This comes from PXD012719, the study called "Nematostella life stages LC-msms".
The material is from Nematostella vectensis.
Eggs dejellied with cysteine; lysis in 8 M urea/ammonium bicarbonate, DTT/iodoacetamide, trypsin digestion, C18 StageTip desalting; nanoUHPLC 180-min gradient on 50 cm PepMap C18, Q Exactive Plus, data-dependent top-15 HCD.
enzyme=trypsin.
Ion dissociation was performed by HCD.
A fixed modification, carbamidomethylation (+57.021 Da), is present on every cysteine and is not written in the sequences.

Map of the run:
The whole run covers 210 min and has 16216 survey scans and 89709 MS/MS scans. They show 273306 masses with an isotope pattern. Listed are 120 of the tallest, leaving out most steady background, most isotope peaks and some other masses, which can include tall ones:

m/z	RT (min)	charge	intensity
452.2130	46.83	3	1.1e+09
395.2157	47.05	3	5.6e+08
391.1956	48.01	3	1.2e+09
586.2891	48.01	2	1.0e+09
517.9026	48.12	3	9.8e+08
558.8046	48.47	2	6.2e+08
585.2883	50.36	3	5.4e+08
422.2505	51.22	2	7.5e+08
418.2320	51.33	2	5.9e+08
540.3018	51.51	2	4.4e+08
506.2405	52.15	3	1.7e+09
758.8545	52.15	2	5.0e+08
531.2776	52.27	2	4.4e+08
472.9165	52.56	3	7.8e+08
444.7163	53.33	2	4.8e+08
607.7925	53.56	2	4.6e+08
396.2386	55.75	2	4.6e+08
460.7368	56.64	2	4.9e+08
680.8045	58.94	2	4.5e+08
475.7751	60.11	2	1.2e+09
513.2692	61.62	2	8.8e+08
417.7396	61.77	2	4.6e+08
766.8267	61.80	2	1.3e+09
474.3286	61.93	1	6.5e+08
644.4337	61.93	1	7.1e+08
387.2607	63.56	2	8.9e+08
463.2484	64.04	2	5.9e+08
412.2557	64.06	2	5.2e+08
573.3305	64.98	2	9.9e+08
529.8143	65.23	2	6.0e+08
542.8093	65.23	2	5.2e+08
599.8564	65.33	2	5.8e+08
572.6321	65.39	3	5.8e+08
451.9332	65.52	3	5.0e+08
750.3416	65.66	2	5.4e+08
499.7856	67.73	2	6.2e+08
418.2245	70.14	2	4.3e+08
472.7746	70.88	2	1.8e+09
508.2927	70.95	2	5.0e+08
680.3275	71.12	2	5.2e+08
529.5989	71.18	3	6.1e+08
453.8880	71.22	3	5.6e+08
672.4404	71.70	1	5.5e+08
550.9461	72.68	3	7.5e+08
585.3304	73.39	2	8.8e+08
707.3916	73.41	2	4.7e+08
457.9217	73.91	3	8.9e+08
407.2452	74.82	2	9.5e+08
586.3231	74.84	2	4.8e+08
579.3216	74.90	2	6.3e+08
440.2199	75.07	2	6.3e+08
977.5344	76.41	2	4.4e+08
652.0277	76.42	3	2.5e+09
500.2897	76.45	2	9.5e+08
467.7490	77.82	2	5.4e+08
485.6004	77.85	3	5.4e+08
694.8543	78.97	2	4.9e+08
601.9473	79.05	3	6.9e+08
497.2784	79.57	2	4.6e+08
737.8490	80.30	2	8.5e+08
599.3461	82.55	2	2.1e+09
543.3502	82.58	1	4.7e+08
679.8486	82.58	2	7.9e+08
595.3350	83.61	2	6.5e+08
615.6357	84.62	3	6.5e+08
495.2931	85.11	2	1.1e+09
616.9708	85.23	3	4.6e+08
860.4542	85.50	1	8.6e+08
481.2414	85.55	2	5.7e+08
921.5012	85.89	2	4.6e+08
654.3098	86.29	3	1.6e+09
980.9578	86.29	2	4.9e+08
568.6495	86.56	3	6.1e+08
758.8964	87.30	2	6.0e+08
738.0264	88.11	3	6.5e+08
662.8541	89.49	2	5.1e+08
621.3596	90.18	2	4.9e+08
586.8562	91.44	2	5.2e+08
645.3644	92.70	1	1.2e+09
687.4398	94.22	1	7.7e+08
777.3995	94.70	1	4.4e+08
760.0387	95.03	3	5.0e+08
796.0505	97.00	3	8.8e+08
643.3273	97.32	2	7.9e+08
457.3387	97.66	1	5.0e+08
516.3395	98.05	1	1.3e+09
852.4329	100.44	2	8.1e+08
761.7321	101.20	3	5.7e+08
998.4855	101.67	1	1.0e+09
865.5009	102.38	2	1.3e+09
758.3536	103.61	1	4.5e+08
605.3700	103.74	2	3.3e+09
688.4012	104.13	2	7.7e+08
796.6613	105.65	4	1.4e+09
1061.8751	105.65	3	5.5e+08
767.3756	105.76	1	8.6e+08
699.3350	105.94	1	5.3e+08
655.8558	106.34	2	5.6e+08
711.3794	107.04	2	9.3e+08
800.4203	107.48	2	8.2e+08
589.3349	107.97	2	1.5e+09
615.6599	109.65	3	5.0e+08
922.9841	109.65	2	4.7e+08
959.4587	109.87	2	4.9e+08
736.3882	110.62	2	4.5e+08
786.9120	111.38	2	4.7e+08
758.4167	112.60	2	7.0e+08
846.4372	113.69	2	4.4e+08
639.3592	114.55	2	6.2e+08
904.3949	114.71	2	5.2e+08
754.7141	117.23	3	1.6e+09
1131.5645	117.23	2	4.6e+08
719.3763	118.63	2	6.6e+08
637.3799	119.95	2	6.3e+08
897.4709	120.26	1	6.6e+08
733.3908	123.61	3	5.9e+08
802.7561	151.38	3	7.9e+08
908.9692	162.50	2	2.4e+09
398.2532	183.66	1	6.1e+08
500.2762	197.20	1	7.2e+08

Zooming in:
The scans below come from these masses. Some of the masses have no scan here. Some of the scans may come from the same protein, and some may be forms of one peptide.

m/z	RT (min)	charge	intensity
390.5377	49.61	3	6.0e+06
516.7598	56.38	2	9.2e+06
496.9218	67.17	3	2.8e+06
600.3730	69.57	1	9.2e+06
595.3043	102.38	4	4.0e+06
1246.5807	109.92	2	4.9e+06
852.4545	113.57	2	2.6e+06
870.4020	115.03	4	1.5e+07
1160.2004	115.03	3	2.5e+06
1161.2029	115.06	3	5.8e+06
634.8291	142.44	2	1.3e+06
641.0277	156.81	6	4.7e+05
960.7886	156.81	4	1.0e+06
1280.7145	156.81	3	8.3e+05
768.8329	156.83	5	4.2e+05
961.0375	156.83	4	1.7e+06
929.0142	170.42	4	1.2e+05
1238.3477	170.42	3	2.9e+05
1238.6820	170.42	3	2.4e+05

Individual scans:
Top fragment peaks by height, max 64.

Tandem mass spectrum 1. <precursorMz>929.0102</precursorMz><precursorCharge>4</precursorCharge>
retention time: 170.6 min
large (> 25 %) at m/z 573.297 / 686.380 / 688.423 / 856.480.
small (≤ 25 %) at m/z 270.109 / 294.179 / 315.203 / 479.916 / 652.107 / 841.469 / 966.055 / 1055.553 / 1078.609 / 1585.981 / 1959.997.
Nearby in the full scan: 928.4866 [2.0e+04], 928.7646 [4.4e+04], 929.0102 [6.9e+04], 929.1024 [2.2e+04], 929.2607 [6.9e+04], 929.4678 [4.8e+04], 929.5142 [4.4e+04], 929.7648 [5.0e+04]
Fragment ions: 270.109 int. PDG, 294.179 int. PPV, 315.203 y3, 573.297 y6, 686.380 y7, 688.423 y14²⁺, 841.469 b8, 856.480 y9, 1055.553 b10, 1078.609 y22²⁺, 1585.981 y16
Proposed sequence: LGTEVELVDVGTETLPDGSTLPLPPVLLGILGSNPAK picked at isotope +1 (90%)
Source protein: Peptidase M20 dimerisation domain-containing protein (NEMVEDRAFT_v1g183701, A7RZC0)

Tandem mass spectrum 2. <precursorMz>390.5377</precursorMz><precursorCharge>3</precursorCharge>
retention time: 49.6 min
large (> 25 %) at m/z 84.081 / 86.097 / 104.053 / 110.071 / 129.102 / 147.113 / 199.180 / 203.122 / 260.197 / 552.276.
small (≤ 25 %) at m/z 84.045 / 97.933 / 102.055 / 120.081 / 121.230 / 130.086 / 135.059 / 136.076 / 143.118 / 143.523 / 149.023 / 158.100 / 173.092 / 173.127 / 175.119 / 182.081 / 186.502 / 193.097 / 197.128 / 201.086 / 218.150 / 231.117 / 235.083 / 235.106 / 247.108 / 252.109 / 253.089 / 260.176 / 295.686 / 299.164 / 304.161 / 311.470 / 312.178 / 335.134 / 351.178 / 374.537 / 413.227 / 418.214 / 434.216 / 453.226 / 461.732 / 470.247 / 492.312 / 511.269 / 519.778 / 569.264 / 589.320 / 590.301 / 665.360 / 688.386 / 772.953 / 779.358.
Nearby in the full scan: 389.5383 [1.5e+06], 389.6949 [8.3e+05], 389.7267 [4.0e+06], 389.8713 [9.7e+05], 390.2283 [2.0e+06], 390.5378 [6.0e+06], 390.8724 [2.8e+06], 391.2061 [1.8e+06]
Fragment ions: 84.045 imm E-H2O, 84.081 imm K-NH3, 86.097 imm L/I, 102.055 imm E, 104.053 imm M, 110.071 imm H, 129.102 y1-H2O, 130.086 y1-NH3, 147.113 y1, 173.092 int. AE-CO, 201.086 int. AE, 203.122 a2, 231.117 b2, 252.109 int. NH, 260.197 y2, 351.178 int. VNH, 413.227 y7²⁺, 461.732 y8-NH3²⁺, 470.247 y8²⁺, 511.269 y9-NH3²⁺, 519.778 y9²⁺, 589.320 y5, 688.386 y6
Proposed sequence: MVNHVAEELK (99%)
Source protein: Peptidase M20 dimerisation domain-containing protein (NEMVEDRAFT_v1g183701, A7RZC0)

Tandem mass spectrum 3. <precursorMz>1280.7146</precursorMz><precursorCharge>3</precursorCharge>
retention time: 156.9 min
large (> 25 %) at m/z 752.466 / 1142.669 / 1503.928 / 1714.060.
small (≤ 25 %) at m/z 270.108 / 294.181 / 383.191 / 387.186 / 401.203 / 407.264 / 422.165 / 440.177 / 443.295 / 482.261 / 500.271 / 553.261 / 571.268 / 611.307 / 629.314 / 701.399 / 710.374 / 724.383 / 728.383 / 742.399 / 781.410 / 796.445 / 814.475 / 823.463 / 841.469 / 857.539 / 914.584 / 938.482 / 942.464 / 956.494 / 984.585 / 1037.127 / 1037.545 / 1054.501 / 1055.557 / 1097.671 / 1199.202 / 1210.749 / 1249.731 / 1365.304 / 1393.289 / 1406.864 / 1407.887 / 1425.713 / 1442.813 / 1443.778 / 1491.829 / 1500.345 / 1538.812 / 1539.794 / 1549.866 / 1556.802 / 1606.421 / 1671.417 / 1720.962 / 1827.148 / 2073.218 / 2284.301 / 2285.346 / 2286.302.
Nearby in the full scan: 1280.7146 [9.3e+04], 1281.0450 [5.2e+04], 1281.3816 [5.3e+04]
Fragment ions: 270.108 int. PDG, 294.181 int. PPV, 383.191 b4-H2O, 387.186 int. GTEV, 401.203 b4, 407.264 int. LPPV, 443.295 y4, 482.261 b5-H2O, 500.271 b5, 571.268 int. PDGSTL, 611.307 b6-H2O, 629.314 b6, 701.399 y7, 724.383 b7-H2O, 742.399 b7, 752.466 y15²⁺, 814.475 y8, 823.463 b8-H2O, 841.469 b8, 857.539 y17²⁺, 938.482 b9-H2O, 956.494 b9, 984.585 y10, 1037.545 b10-H2O, 1055.557 b10, 1097.671 y11, 1142.669 y23²⁺, 1199.202 y24²⁺, 1210.749 y12, 1249.731 y25²⁺, 1393.289 y28²⁺, 1406.864 y14, 1425.713 b14-H2O, 1442.813 y29²⁺, 1491.829 y30-NH3²⁺, 1500.345 y30²⁺, 1503.928 y15, 1538.812 b15-H2O, 1549.866 y31²⁺, 1556.802 b15, 1606.421 y32²⁺, 1714.060 y17, 1827.148 y18, 2284.301 y23
Proposed sequence: LGTEVELVDVGTETLPDGSTLPLPPVLLGILGSNPAKK (99%)
Source protein: Peptidase M20 dimerisation domain-containing protein (NEMVEDRAFT_v1g183701, A7RZC0)

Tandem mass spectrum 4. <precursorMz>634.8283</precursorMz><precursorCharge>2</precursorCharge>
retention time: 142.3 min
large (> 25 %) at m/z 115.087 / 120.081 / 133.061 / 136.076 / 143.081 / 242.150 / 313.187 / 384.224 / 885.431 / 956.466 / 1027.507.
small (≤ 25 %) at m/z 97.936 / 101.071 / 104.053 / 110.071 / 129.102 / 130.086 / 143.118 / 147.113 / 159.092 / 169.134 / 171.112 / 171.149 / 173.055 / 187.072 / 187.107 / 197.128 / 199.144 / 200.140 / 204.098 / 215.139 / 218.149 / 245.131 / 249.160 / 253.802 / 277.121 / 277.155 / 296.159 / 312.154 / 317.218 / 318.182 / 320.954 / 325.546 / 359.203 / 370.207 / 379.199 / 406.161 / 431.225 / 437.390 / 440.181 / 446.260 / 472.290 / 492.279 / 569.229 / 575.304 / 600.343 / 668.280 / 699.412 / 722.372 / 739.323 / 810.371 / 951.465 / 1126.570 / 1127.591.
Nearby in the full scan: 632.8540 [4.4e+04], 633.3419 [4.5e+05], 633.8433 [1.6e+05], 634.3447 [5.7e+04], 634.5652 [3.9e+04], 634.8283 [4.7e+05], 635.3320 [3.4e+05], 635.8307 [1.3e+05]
Fragment ions: 115.087 a1, 120.081 imm F, 129.102 y1-H2O, 130.086 y1-NH3, 136.076 imm Y, 143.081 b1, 143.118 int. VA-CO, 147.113 y1, 171.112 int. VA, 200.140 y2-H2O, 218.149 y2, 242.150 b2, 313.187 b3, 317.218 y3, 384.224 b4, 406.161 int. FEE, 440.181 int. YFE, 446.260 y4, 575.304 y5, 722.372 y6, 885.431 y7, 956.466 y8, 1027.507 y9, 1126.570 y10
Proposed sequence: (+43.01)-VVAAYFEEVAK (90%)
Source protein: Peptidase M20 dimerisation domain-containing protein (NEMVEDRAFT_v1g183701, A7RZC0)

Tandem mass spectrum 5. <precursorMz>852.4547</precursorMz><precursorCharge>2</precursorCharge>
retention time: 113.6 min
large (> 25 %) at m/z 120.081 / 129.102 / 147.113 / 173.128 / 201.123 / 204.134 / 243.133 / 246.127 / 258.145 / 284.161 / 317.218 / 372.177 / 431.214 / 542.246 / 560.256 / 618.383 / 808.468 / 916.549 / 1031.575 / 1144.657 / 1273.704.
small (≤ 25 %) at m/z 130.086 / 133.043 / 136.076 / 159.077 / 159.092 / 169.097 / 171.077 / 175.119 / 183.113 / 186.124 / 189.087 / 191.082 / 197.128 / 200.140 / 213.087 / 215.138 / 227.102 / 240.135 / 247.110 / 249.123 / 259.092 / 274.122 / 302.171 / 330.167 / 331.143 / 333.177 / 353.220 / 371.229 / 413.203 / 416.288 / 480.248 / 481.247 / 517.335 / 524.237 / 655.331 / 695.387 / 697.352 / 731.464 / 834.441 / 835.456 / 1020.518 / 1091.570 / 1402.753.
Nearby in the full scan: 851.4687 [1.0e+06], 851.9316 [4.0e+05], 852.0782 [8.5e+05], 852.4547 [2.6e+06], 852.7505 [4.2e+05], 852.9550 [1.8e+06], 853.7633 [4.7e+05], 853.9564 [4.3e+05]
Fragment ions: 129.102 y1-H2O, 130.086 y1-NH3, 147.113 y1, 171.077 b2-H2O, 173.128 int. SL-CO, 183.113 int. SL-H2O, 186.124 y2-H2O, 189.087 b2, 197.128 int. IT-H2O, 201.123 int. SL, 204.134 y2, 215.138 int. IT, 243.133 int. LE, 259.092 int. EE, 284.161 b3-H2O, 302.171 b3, 317.218 y3, 330.167 int. SLE, 371.229 int. TVLG, 372.177 int. LEE, 413.203 b4-H2O, 416.288 y4, 431.214 b4, 517.335 y5, 542.246 b5-H2O, 560.256 b5, 618.383 y6, 655.331 b6-H2O, 731.464 y7, 916.549 y9, 1031.575 y10, 1144.657 y11, 1273.704 y12, 1402.753 y13
Proposed sequence: TSLEEIDGQITTVLGK (99%)
Source protein: Structural maintenance of chromosomes protein 3 (NEMVEDRAFT_v1g50013, A7SQ80)

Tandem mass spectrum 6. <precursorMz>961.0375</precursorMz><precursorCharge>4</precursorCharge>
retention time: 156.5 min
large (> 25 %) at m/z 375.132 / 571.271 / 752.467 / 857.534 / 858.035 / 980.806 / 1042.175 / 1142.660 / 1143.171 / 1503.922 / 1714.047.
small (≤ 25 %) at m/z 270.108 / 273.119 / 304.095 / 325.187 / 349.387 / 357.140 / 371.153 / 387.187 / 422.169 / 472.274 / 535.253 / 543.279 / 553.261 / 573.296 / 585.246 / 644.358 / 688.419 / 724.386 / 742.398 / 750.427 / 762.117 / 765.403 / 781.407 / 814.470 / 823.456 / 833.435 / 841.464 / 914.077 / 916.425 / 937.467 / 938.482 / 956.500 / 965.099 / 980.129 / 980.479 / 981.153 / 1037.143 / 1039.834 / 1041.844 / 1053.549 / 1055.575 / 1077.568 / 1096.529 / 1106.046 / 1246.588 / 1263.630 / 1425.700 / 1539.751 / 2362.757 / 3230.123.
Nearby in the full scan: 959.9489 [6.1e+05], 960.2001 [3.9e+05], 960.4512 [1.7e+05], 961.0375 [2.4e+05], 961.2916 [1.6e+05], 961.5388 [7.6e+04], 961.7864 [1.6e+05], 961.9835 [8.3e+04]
Fragment ions: 270.108 int. PDG, 357.140 int. PDGS, 387.187 int. GTEV, 571.271 int. PDGSTL, 724.386 b7-H2O, 742.398 b7, 752.467 y15²⁺, 762.117 y23³⁺, 814.470 y8, 823.456 b8-H2O, 841.464 b8, 857.534 y17²⁺, 858.035 y17²⁺ M+1, 914.077 y18²⁺, 938.482 b9-H2O, 956.500 b9, 1055.575 b10, 1142.660 y23²⁺, 1143.171 y23²⁺ M+1, 1425.700 b14-H2O, 1503.922 y15, 1714.047 y17
Proposed sequence: LGTEVELVDVGTETLPDGSTLPLPPVLLGILGSNPAKK picked at isotope +1 (60%)
Source protein: Peptidase M20 dimerisation domain-containing protein (NEMVEDRAFT_v1g183701, A7RZC0), if the peptide is right

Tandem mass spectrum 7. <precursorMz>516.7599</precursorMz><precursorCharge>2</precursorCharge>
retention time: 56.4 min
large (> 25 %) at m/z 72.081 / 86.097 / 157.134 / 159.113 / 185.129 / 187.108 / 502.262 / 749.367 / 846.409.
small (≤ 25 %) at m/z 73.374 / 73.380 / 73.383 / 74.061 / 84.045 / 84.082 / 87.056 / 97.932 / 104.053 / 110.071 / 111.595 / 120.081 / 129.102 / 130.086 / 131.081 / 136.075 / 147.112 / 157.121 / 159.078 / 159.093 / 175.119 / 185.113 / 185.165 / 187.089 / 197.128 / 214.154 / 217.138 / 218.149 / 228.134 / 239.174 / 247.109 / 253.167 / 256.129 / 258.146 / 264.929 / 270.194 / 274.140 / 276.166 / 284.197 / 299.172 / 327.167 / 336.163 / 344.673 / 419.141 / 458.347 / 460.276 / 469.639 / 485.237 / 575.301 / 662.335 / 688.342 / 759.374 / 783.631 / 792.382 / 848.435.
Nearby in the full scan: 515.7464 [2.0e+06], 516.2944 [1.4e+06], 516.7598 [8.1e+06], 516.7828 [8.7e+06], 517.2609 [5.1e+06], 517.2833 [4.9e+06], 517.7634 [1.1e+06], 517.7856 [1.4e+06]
Fragment ions: 72.081 imm V, 74.061 imm T, 84.045 imm E-H2O, 131.081 int. SA-CO, 159.078 int. SA, 159.093 imm W, 159.113 a2, 175.119 y1, 187.108 b2, 256.129 b3-H2O, 258.146 int. VSA, 274.140 b3, 276.166 y2, 327.167 b4-H2O, 336.163 y5-NH3²⁺, 344.673 y5²⁺, 485.237 y4-NH3, 502.262 y4, 688.342 y5, 759.374 y6, 846.409 y7
Proposed sequence: SVSAWPETR (99%)
Source protein: Peptidase M20 dimerisation domain-containing protein (NEMVEDRAFT_v1g183701, A7RZC0)

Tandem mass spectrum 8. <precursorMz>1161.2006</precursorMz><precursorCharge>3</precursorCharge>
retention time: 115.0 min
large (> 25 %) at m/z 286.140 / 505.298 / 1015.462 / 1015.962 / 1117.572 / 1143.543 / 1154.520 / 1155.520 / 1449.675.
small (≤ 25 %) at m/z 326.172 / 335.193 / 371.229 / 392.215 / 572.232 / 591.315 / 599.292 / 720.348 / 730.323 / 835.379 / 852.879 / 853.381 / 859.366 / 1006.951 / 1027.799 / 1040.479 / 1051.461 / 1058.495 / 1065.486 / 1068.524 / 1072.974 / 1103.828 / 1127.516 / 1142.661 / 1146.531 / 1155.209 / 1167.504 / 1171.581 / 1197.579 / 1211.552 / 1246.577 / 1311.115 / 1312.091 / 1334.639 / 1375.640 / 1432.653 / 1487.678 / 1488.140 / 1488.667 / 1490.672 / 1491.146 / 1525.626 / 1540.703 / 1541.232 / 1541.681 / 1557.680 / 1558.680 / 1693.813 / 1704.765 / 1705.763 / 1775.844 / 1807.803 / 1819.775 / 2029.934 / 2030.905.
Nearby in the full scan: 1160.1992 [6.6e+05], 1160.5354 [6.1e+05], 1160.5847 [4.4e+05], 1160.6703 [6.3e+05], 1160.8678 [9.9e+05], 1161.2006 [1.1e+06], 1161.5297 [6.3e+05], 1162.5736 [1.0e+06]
Fragment ions: 286.140 b3, 326.172 int. DPI, 335.193 y3, 392.215 y4, 505.298 y5, 599.292 y10²⁺, 730.323 b7, 852.879 y14²⁺, 853.381 y14²⁺ M+1, 859.366 b8, 1006.951 y17-NH3²⁺, 1015.462 y17²⁺, 1015.962 y17²⁺ M+1, 1040.479 b10-H2O, 1058.495 b10, 1068.524 y9, 1072.974 y18²⁺, 1154.520 y19²⁺, 1171.581 b11, 1197.579 y10, 1246.577 y21²⁺, 1334.639 b12, 1432.653 y24²⁺, 1449.675 b13, 1487.678 b25²⁺, 1540.703 y26²⁺, 1557.680 y13, 1558.680 y13 M+1, 1704.765 y14, 1705.763 y14 M+1, 1819.775 y15, 2029.934 y17
Proposed sequence: VADLTDDEKALYDPIDFNMDEYREDIGTSK picked at isotope +3 (98%)
Source protein: Peptidase M20 dimerisation domain-containing protein (NEMVEDRAFT_v1g183701, A7RZC0)

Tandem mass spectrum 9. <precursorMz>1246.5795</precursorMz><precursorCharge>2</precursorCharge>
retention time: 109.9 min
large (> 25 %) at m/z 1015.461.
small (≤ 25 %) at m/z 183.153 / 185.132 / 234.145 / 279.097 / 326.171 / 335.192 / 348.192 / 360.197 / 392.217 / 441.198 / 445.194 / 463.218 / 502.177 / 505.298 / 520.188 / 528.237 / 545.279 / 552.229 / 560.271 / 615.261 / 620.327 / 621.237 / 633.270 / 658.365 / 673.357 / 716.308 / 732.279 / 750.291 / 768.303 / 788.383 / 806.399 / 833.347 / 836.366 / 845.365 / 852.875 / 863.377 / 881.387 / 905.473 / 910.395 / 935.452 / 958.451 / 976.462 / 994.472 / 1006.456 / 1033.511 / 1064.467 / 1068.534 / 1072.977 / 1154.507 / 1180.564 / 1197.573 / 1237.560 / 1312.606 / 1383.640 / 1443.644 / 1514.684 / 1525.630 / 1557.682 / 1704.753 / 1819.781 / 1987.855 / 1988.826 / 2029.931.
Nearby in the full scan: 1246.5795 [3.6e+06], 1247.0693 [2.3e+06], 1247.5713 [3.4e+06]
Fragment ions: 234.145 y2, 279.097 int. YD, 326.171 int. DPI, 335.192 y3, 348.192 b3, 392.217 y4, 441.198 int. DPID, 463.218 b4, 505.298 y5, 560.271 b5, 620.327 y6, 673.357 b6, 788.383 b7, 852.875 y14²⁺, 863.377 b14-H2O²⁺, 905.473 y8, 910.395 y15²⁺, 935.452 b8, 1006.456 y17-H2O²⁺, 1015.461 y17²⁺, 1064.467 y18-NH3²⁺, 1068.534 y9, 1072.977 y18²⁺, 1154.507 y19²⁺, 1197.573 y10, 1237.560 prec-H2O²⁺, 1312.606 y11, 1443.644 y12, 1557.682 y13, 1704.753 y14, 1819.781 y15, 1987.855 b16, 2029.931 y17
Proposed sequence: ALYDPIDFNMDEYREDIGTSK (90%)
Source protein: Peptidase M20 dimerisation domain-containing protein (NEMVEDRAFT_v1g183701, A7RZC0)

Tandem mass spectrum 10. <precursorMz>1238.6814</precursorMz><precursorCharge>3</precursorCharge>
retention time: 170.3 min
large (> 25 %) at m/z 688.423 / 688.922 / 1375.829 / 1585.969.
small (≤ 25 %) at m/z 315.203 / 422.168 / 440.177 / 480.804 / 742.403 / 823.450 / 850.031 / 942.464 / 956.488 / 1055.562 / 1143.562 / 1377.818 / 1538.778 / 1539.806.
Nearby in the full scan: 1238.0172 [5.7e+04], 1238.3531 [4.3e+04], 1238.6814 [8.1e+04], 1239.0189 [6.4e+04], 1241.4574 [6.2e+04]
Fragment ions: 315.203 y3, 688.423 y14²⁺, 688.922 y14²⁺ M+1, 742.403 b7, 823.450 b8-H2O, 850.031 y17²⁺, 956.488 b9, 1055.562 b10, 1375.829 y14, 1585.969 y16
Proposed sequence: LGTEVELVDVGTETLPDGSTLPLPPVLLGILGSNPAK picked at isotope +2 (60%)
Source protein: Peptidase M20 dimerisation domain-containing protein (NEMVEDRAFT_v1g183701, A7RZC0), if the peptide is right

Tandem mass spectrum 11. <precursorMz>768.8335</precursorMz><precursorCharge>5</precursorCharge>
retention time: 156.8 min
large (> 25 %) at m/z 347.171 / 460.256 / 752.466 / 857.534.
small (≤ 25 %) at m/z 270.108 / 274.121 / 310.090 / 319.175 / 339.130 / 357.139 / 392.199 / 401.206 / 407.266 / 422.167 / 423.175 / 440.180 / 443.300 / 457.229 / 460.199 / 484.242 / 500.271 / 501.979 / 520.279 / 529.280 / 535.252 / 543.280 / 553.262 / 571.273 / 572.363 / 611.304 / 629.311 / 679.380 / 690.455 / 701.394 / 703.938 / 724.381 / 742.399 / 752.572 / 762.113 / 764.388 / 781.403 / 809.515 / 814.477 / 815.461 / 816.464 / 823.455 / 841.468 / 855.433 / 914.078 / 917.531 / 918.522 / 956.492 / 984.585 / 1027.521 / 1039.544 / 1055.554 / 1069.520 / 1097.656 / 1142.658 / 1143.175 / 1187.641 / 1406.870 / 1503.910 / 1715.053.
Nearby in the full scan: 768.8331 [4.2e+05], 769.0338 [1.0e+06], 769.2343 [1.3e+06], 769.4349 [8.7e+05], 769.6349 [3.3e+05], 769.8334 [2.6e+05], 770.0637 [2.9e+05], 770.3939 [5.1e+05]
The same neutral mass as scan 3, in a different charge state and at about the same time. Shared peaks include scan 3's y8, y10, y11, y14, y15, y15²⁺, y17²⁺ and y23²⁺.
Fragment ions: 270.108 int. PDG, 357.139 int. PDGS, 401.206 b4, 407.266 int. LPPV, 443.300 y4, 457.229 int. ELVD, 500.271 b5, 501.979 y15³⁺, 571.273 int. PDGSTL, 611.304 b6-H2O, 629.311 b6, 701.394 y7, 703.938 y14²⁺, 724.381 b7-H2O, 742.399 b7, 752.466 y15²⁺, 762.113 y23³⁺, 814.477 y8, 823.455 b8-H2O, 841.468 b8, 857.534 y17²⁺, 914.078 y18²⁺, 956.492 b9, 984.585 y10, 1055.554 b10, 1097.656 y11, 1142.658 y23²⁺, 1406.870 y14, 1503.910 y15
Proposed sequence: LGTEVELVDVGTETLPDGSTLPLPPVLLGILGSNPAKK (90%)
Source protein: Peptidase M20 dimerisation domain-containing protein (NEMVEDRAFT_v1g183701, A7RZC0)

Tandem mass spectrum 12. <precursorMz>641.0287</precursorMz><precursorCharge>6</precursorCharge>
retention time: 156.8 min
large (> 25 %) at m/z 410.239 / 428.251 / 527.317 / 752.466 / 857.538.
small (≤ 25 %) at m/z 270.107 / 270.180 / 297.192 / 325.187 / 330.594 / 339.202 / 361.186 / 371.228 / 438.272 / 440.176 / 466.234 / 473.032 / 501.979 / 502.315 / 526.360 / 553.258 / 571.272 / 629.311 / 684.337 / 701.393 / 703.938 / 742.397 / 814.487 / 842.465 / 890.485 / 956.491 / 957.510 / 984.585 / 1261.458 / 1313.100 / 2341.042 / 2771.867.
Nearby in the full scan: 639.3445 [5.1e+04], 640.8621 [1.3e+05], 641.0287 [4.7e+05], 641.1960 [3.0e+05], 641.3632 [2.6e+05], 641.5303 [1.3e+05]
Fragment ions: 270.107 int. PDG, 297.192 int. PAK, 371.228 int. ILGS, 501.979 y15³⁺, 502.315 y15³⁺ M+1, 571.272 int. PDGSTL, 629.311 b6, 701.393 y7, 703.938 y14²⁺, 742.397 b7, 752.466 y15²⁺, 857.538 y17²⁺, 956.491 b9, 984.585 y10
Proposed sequence: LGTEVELVDVGTETLPDGSTLPLPPVLLGILGSNPAKK picked at isotope +1 (60%)
Source protein: Peptidase M20 dimerisation domain-containing protein (NEMVEDRAFT_v1g183701, A7RZC0), if the peptide is right

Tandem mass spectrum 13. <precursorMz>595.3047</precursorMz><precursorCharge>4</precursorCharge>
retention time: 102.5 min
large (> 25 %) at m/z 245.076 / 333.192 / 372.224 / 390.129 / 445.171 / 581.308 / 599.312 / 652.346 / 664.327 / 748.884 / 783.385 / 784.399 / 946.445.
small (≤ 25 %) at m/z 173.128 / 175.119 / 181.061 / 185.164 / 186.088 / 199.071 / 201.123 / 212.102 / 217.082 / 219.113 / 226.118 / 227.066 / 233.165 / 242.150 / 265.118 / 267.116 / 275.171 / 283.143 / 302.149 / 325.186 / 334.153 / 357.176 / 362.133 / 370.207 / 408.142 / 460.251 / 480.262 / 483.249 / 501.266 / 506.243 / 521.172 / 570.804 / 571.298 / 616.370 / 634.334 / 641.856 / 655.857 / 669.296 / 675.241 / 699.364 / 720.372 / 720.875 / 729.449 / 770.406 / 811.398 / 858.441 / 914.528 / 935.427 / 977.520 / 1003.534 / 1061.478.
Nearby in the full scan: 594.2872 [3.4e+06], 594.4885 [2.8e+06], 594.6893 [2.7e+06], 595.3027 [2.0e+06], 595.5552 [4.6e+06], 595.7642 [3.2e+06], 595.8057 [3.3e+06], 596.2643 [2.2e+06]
Fragment ions: 201.123 y2-NH3, 226.118 int. PGA, 275.171 y3, 357.176 int. GIEG, 372.224 y4, 501.266 y5, 570.804 b9²⁺, 599.312 b10²⁺, 655.857 b11²⁺, 664.327 y6, 720.372 b12²⁺, 720.875 b12²⁺ M+1, 748.884 b13²⁺, 784.399 b14²⁺, 811.398 y7, 1003.534 b8
Proposed sequence: WRYPSLSIHGIEGAFYEPGAK (99%)
Source protein: Peptidase M20 dimerisation domain-containing protein (NEMVEDRAFT_v1g183701, A7RZC0)

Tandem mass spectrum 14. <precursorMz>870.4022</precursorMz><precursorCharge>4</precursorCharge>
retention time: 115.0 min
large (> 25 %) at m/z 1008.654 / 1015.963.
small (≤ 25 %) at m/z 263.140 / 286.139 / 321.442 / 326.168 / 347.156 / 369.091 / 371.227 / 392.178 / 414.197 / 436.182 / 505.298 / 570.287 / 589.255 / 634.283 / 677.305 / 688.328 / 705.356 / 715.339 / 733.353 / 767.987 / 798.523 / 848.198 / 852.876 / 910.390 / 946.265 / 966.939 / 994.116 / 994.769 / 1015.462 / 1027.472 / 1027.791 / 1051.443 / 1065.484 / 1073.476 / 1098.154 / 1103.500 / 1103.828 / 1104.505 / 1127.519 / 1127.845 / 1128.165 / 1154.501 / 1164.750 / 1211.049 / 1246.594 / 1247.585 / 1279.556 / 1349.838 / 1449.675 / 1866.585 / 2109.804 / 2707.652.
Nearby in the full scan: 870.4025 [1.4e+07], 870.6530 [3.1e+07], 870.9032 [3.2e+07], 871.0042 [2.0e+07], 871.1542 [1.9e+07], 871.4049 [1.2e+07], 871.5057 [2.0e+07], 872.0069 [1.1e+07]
Against scan 9, this peptide measures about 986.44 Da heavier. The peaks in common include scan 9's y5, y14²⁺, y15²⁺, y17²⁺ and y19²⁺. Moved by the same mass: that scan's b4 to 1449.675 (b13 here).
Fragment ions: 286.139 b3, 505.298 y5, 677.305 y17³⁺, 852.876 y14²⁺, 910.390 y15²⁺, 966.939 y16²⁺, 1015.462 y17²⁺, 1015.963 y17²⁺ M+1, 1027.472 y26³⁺, 1103.500 y28³⁺, 1103.828 y28³⁺ M+1, 1154.501 y19²⁺, 1211.049 y20²⁺, 1449.675 b13
Proposed sequence: VADLTDDEKALYDPIDFNMDEYREDIGTSK (90%)
Source protein: Peptidase M20 dimerisation domain-containing protein (NEMVEDRAFT_v1g183701, A7RZC0)
Further peaks fit a co-eluting peptide: VYEGQGVPIVIIAVAGR (2+, m/z 871.00): 263.140 b2, 392.178 b3, 634.283 b6, 733.353 b7, 798.523 y8, 1008.654 y10, 1164.750 y12

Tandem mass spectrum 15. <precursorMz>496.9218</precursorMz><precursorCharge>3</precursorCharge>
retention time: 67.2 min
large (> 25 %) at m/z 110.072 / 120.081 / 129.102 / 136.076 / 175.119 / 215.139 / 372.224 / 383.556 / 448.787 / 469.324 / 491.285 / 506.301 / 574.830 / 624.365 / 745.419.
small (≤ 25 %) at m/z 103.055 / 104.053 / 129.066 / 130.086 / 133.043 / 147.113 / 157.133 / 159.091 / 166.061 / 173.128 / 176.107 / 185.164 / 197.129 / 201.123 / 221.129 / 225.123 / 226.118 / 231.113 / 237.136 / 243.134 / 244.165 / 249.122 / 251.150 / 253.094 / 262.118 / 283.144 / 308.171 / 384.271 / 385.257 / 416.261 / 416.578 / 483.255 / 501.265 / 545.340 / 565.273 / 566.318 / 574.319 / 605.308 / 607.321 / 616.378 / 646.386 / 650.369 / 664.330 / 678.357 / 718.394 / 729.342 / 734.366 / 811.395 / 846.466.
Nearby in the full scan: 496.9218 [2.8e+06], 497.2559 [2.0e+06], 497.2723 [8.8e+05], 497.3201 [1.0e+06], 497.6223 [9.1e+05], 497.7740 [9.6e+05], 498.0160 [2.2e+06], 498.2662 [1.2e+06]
Against scan 13, the neutral mass is about 889.45 Da lighter. Recurring here: scan 13's y4, y5, y6 and y7.
Fragment ions: 110.072 imm H, 120.081 imm F, 129.102 y1-H2O, 130.086 y1-NH3, 136.076 imm Y, 147.113 y1, 201.123 y2-NH3, 226.118 int. PGA, 251.150 b2, 308.171 b3, 372.224 y4, 483.255 y5-H2O, 501.265 y5, 607.321 b6, 664.330 y6, 678.357 b7, 811.395 y7
Proposed sequence: IHGIEGAFYEPGAK (98%)
Source protein: Peptidase M20 dimerisation domain-containing protein (NEMVEDRAFT_v1g183701, A7RZC0)

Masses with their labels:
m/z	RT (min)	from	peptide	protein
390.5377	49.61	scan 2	MVNHVAEELK	Peptidase M20 dimerisation domain-containing protein (A7RZC0)
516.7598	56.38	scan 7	SVSAWPETR	Peptidase M20 dimerisation domain-containing protein (A7RZC0)
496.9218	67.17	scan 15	IHGIEGAFYEPGAK	Peptidase M20 dimerisation domain-containing protein (A7RZC0)
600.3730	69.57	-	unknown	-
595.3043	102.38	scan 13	WRYPSLSIHGIEGAFYEPGAK	Peptidase M20 dimerisation domain-containing protein (A7RZC0)
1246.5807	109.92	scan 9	ALYDPIDFNMDEYREDIGTSK	Peptidase M20 dimerisation domain-containing protein (A7RZC0)
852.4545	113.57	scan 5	TSLEEIDGQITTVLGK	Structural maintenance of chromosomes protein 3 (A7SQ80)
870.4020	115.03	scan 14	VADLTDDEKALYDPIDFNMDEYREDIGTSK	Peptidase M20 dimerisation domain-containing protein (A7RZC0)
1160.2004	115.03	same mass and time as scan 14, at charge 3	VADLTDDEKALYDPIDFNMDEYREDIGTSK	Peptidase M20 dimerisation domain-containing protein (A7RZC0)
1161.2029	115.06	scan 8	VADLTDDEKALYDPIDFNMDEYREDIGTSK picked at isotope +3	Peptidase M20 dimerisation domain-containing protein (A7RZC0)
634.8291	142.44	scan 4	(+43.01)-VVAAYFEEVAK	Peptidase M20 dimerisation domain-containing protein (A7RZC0)
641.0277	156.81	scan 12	LGTEVELVDVGTETLPDGSTLPLPPVLLGILGSNPAKK picked at isotope +1 (uncertain)	Peptidase M20 dimerisation domain-containing protein (A7RZC0), if the peptide is right
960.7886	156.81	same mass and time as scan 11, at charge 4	LGTEVELVDVGTETLPDGSTLPLPPVLLGILGSNPAKK	Peptidase M20 dimerisation domain-containing protein (A7RZC0)
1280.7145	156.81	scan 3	LGTEVELVDVGTETLPDGSTLPLPPVLLGILGSNPAKK	Peptidase M20 dimerisation domain-containing protein (A7RZC0)
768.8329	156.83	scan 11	LGTEVELVDVGTETLPDGSTLPLPPVLLGILGSNPAKK	Peptidase M20 dimerisation domain-containing protein (A7RZC0)
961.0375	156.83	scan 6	LGTEVELVDVGTETLPDGSTLPLPPVLLGILGSNPAKK picked at isotope +1 (uncertain)	Peptidase M20 dimerisation domain-containing protein (A7RZC0), if the peptide is right
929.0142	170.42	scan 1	LGTEVELVDVGTETLPDGSTLPLPPVLLGILGSNPAK picked at isotope +1	Peptidase M20 dimerisation domain-containing protein (A7RZC0)
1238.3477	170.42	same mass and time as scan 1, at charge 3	LGTEVELVDVGTETLPDGSTLPLPPVLLGILGSNPAK picked at isotope +1	Peptidase M20 dimerisation domain-containing protein (A7RZC0)
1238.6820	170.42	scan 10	LGTEVELVDVGTETLPDGSTLPLPPVLLGILGSNPAK picked at isotope +2 (uncertain)	Peptidase M20 dimerisation domain-containing protein (A7RZC0), if the peptide is right

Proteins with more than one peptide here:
- Scans 1, 2, 3, 4, 7, 8, 9, 11, 13, 14 and 15: 9 peptides of Peptidase M20 dimerisation domain-containing protein (NEMVEDRAFT_v1g183701, A7RZC0). These scans cover residues 32-40, 46-55, 57-94, 268-297, 311-331 and 464-474 of its 476 residues. Scans 6, 10 and 12 may belong here too.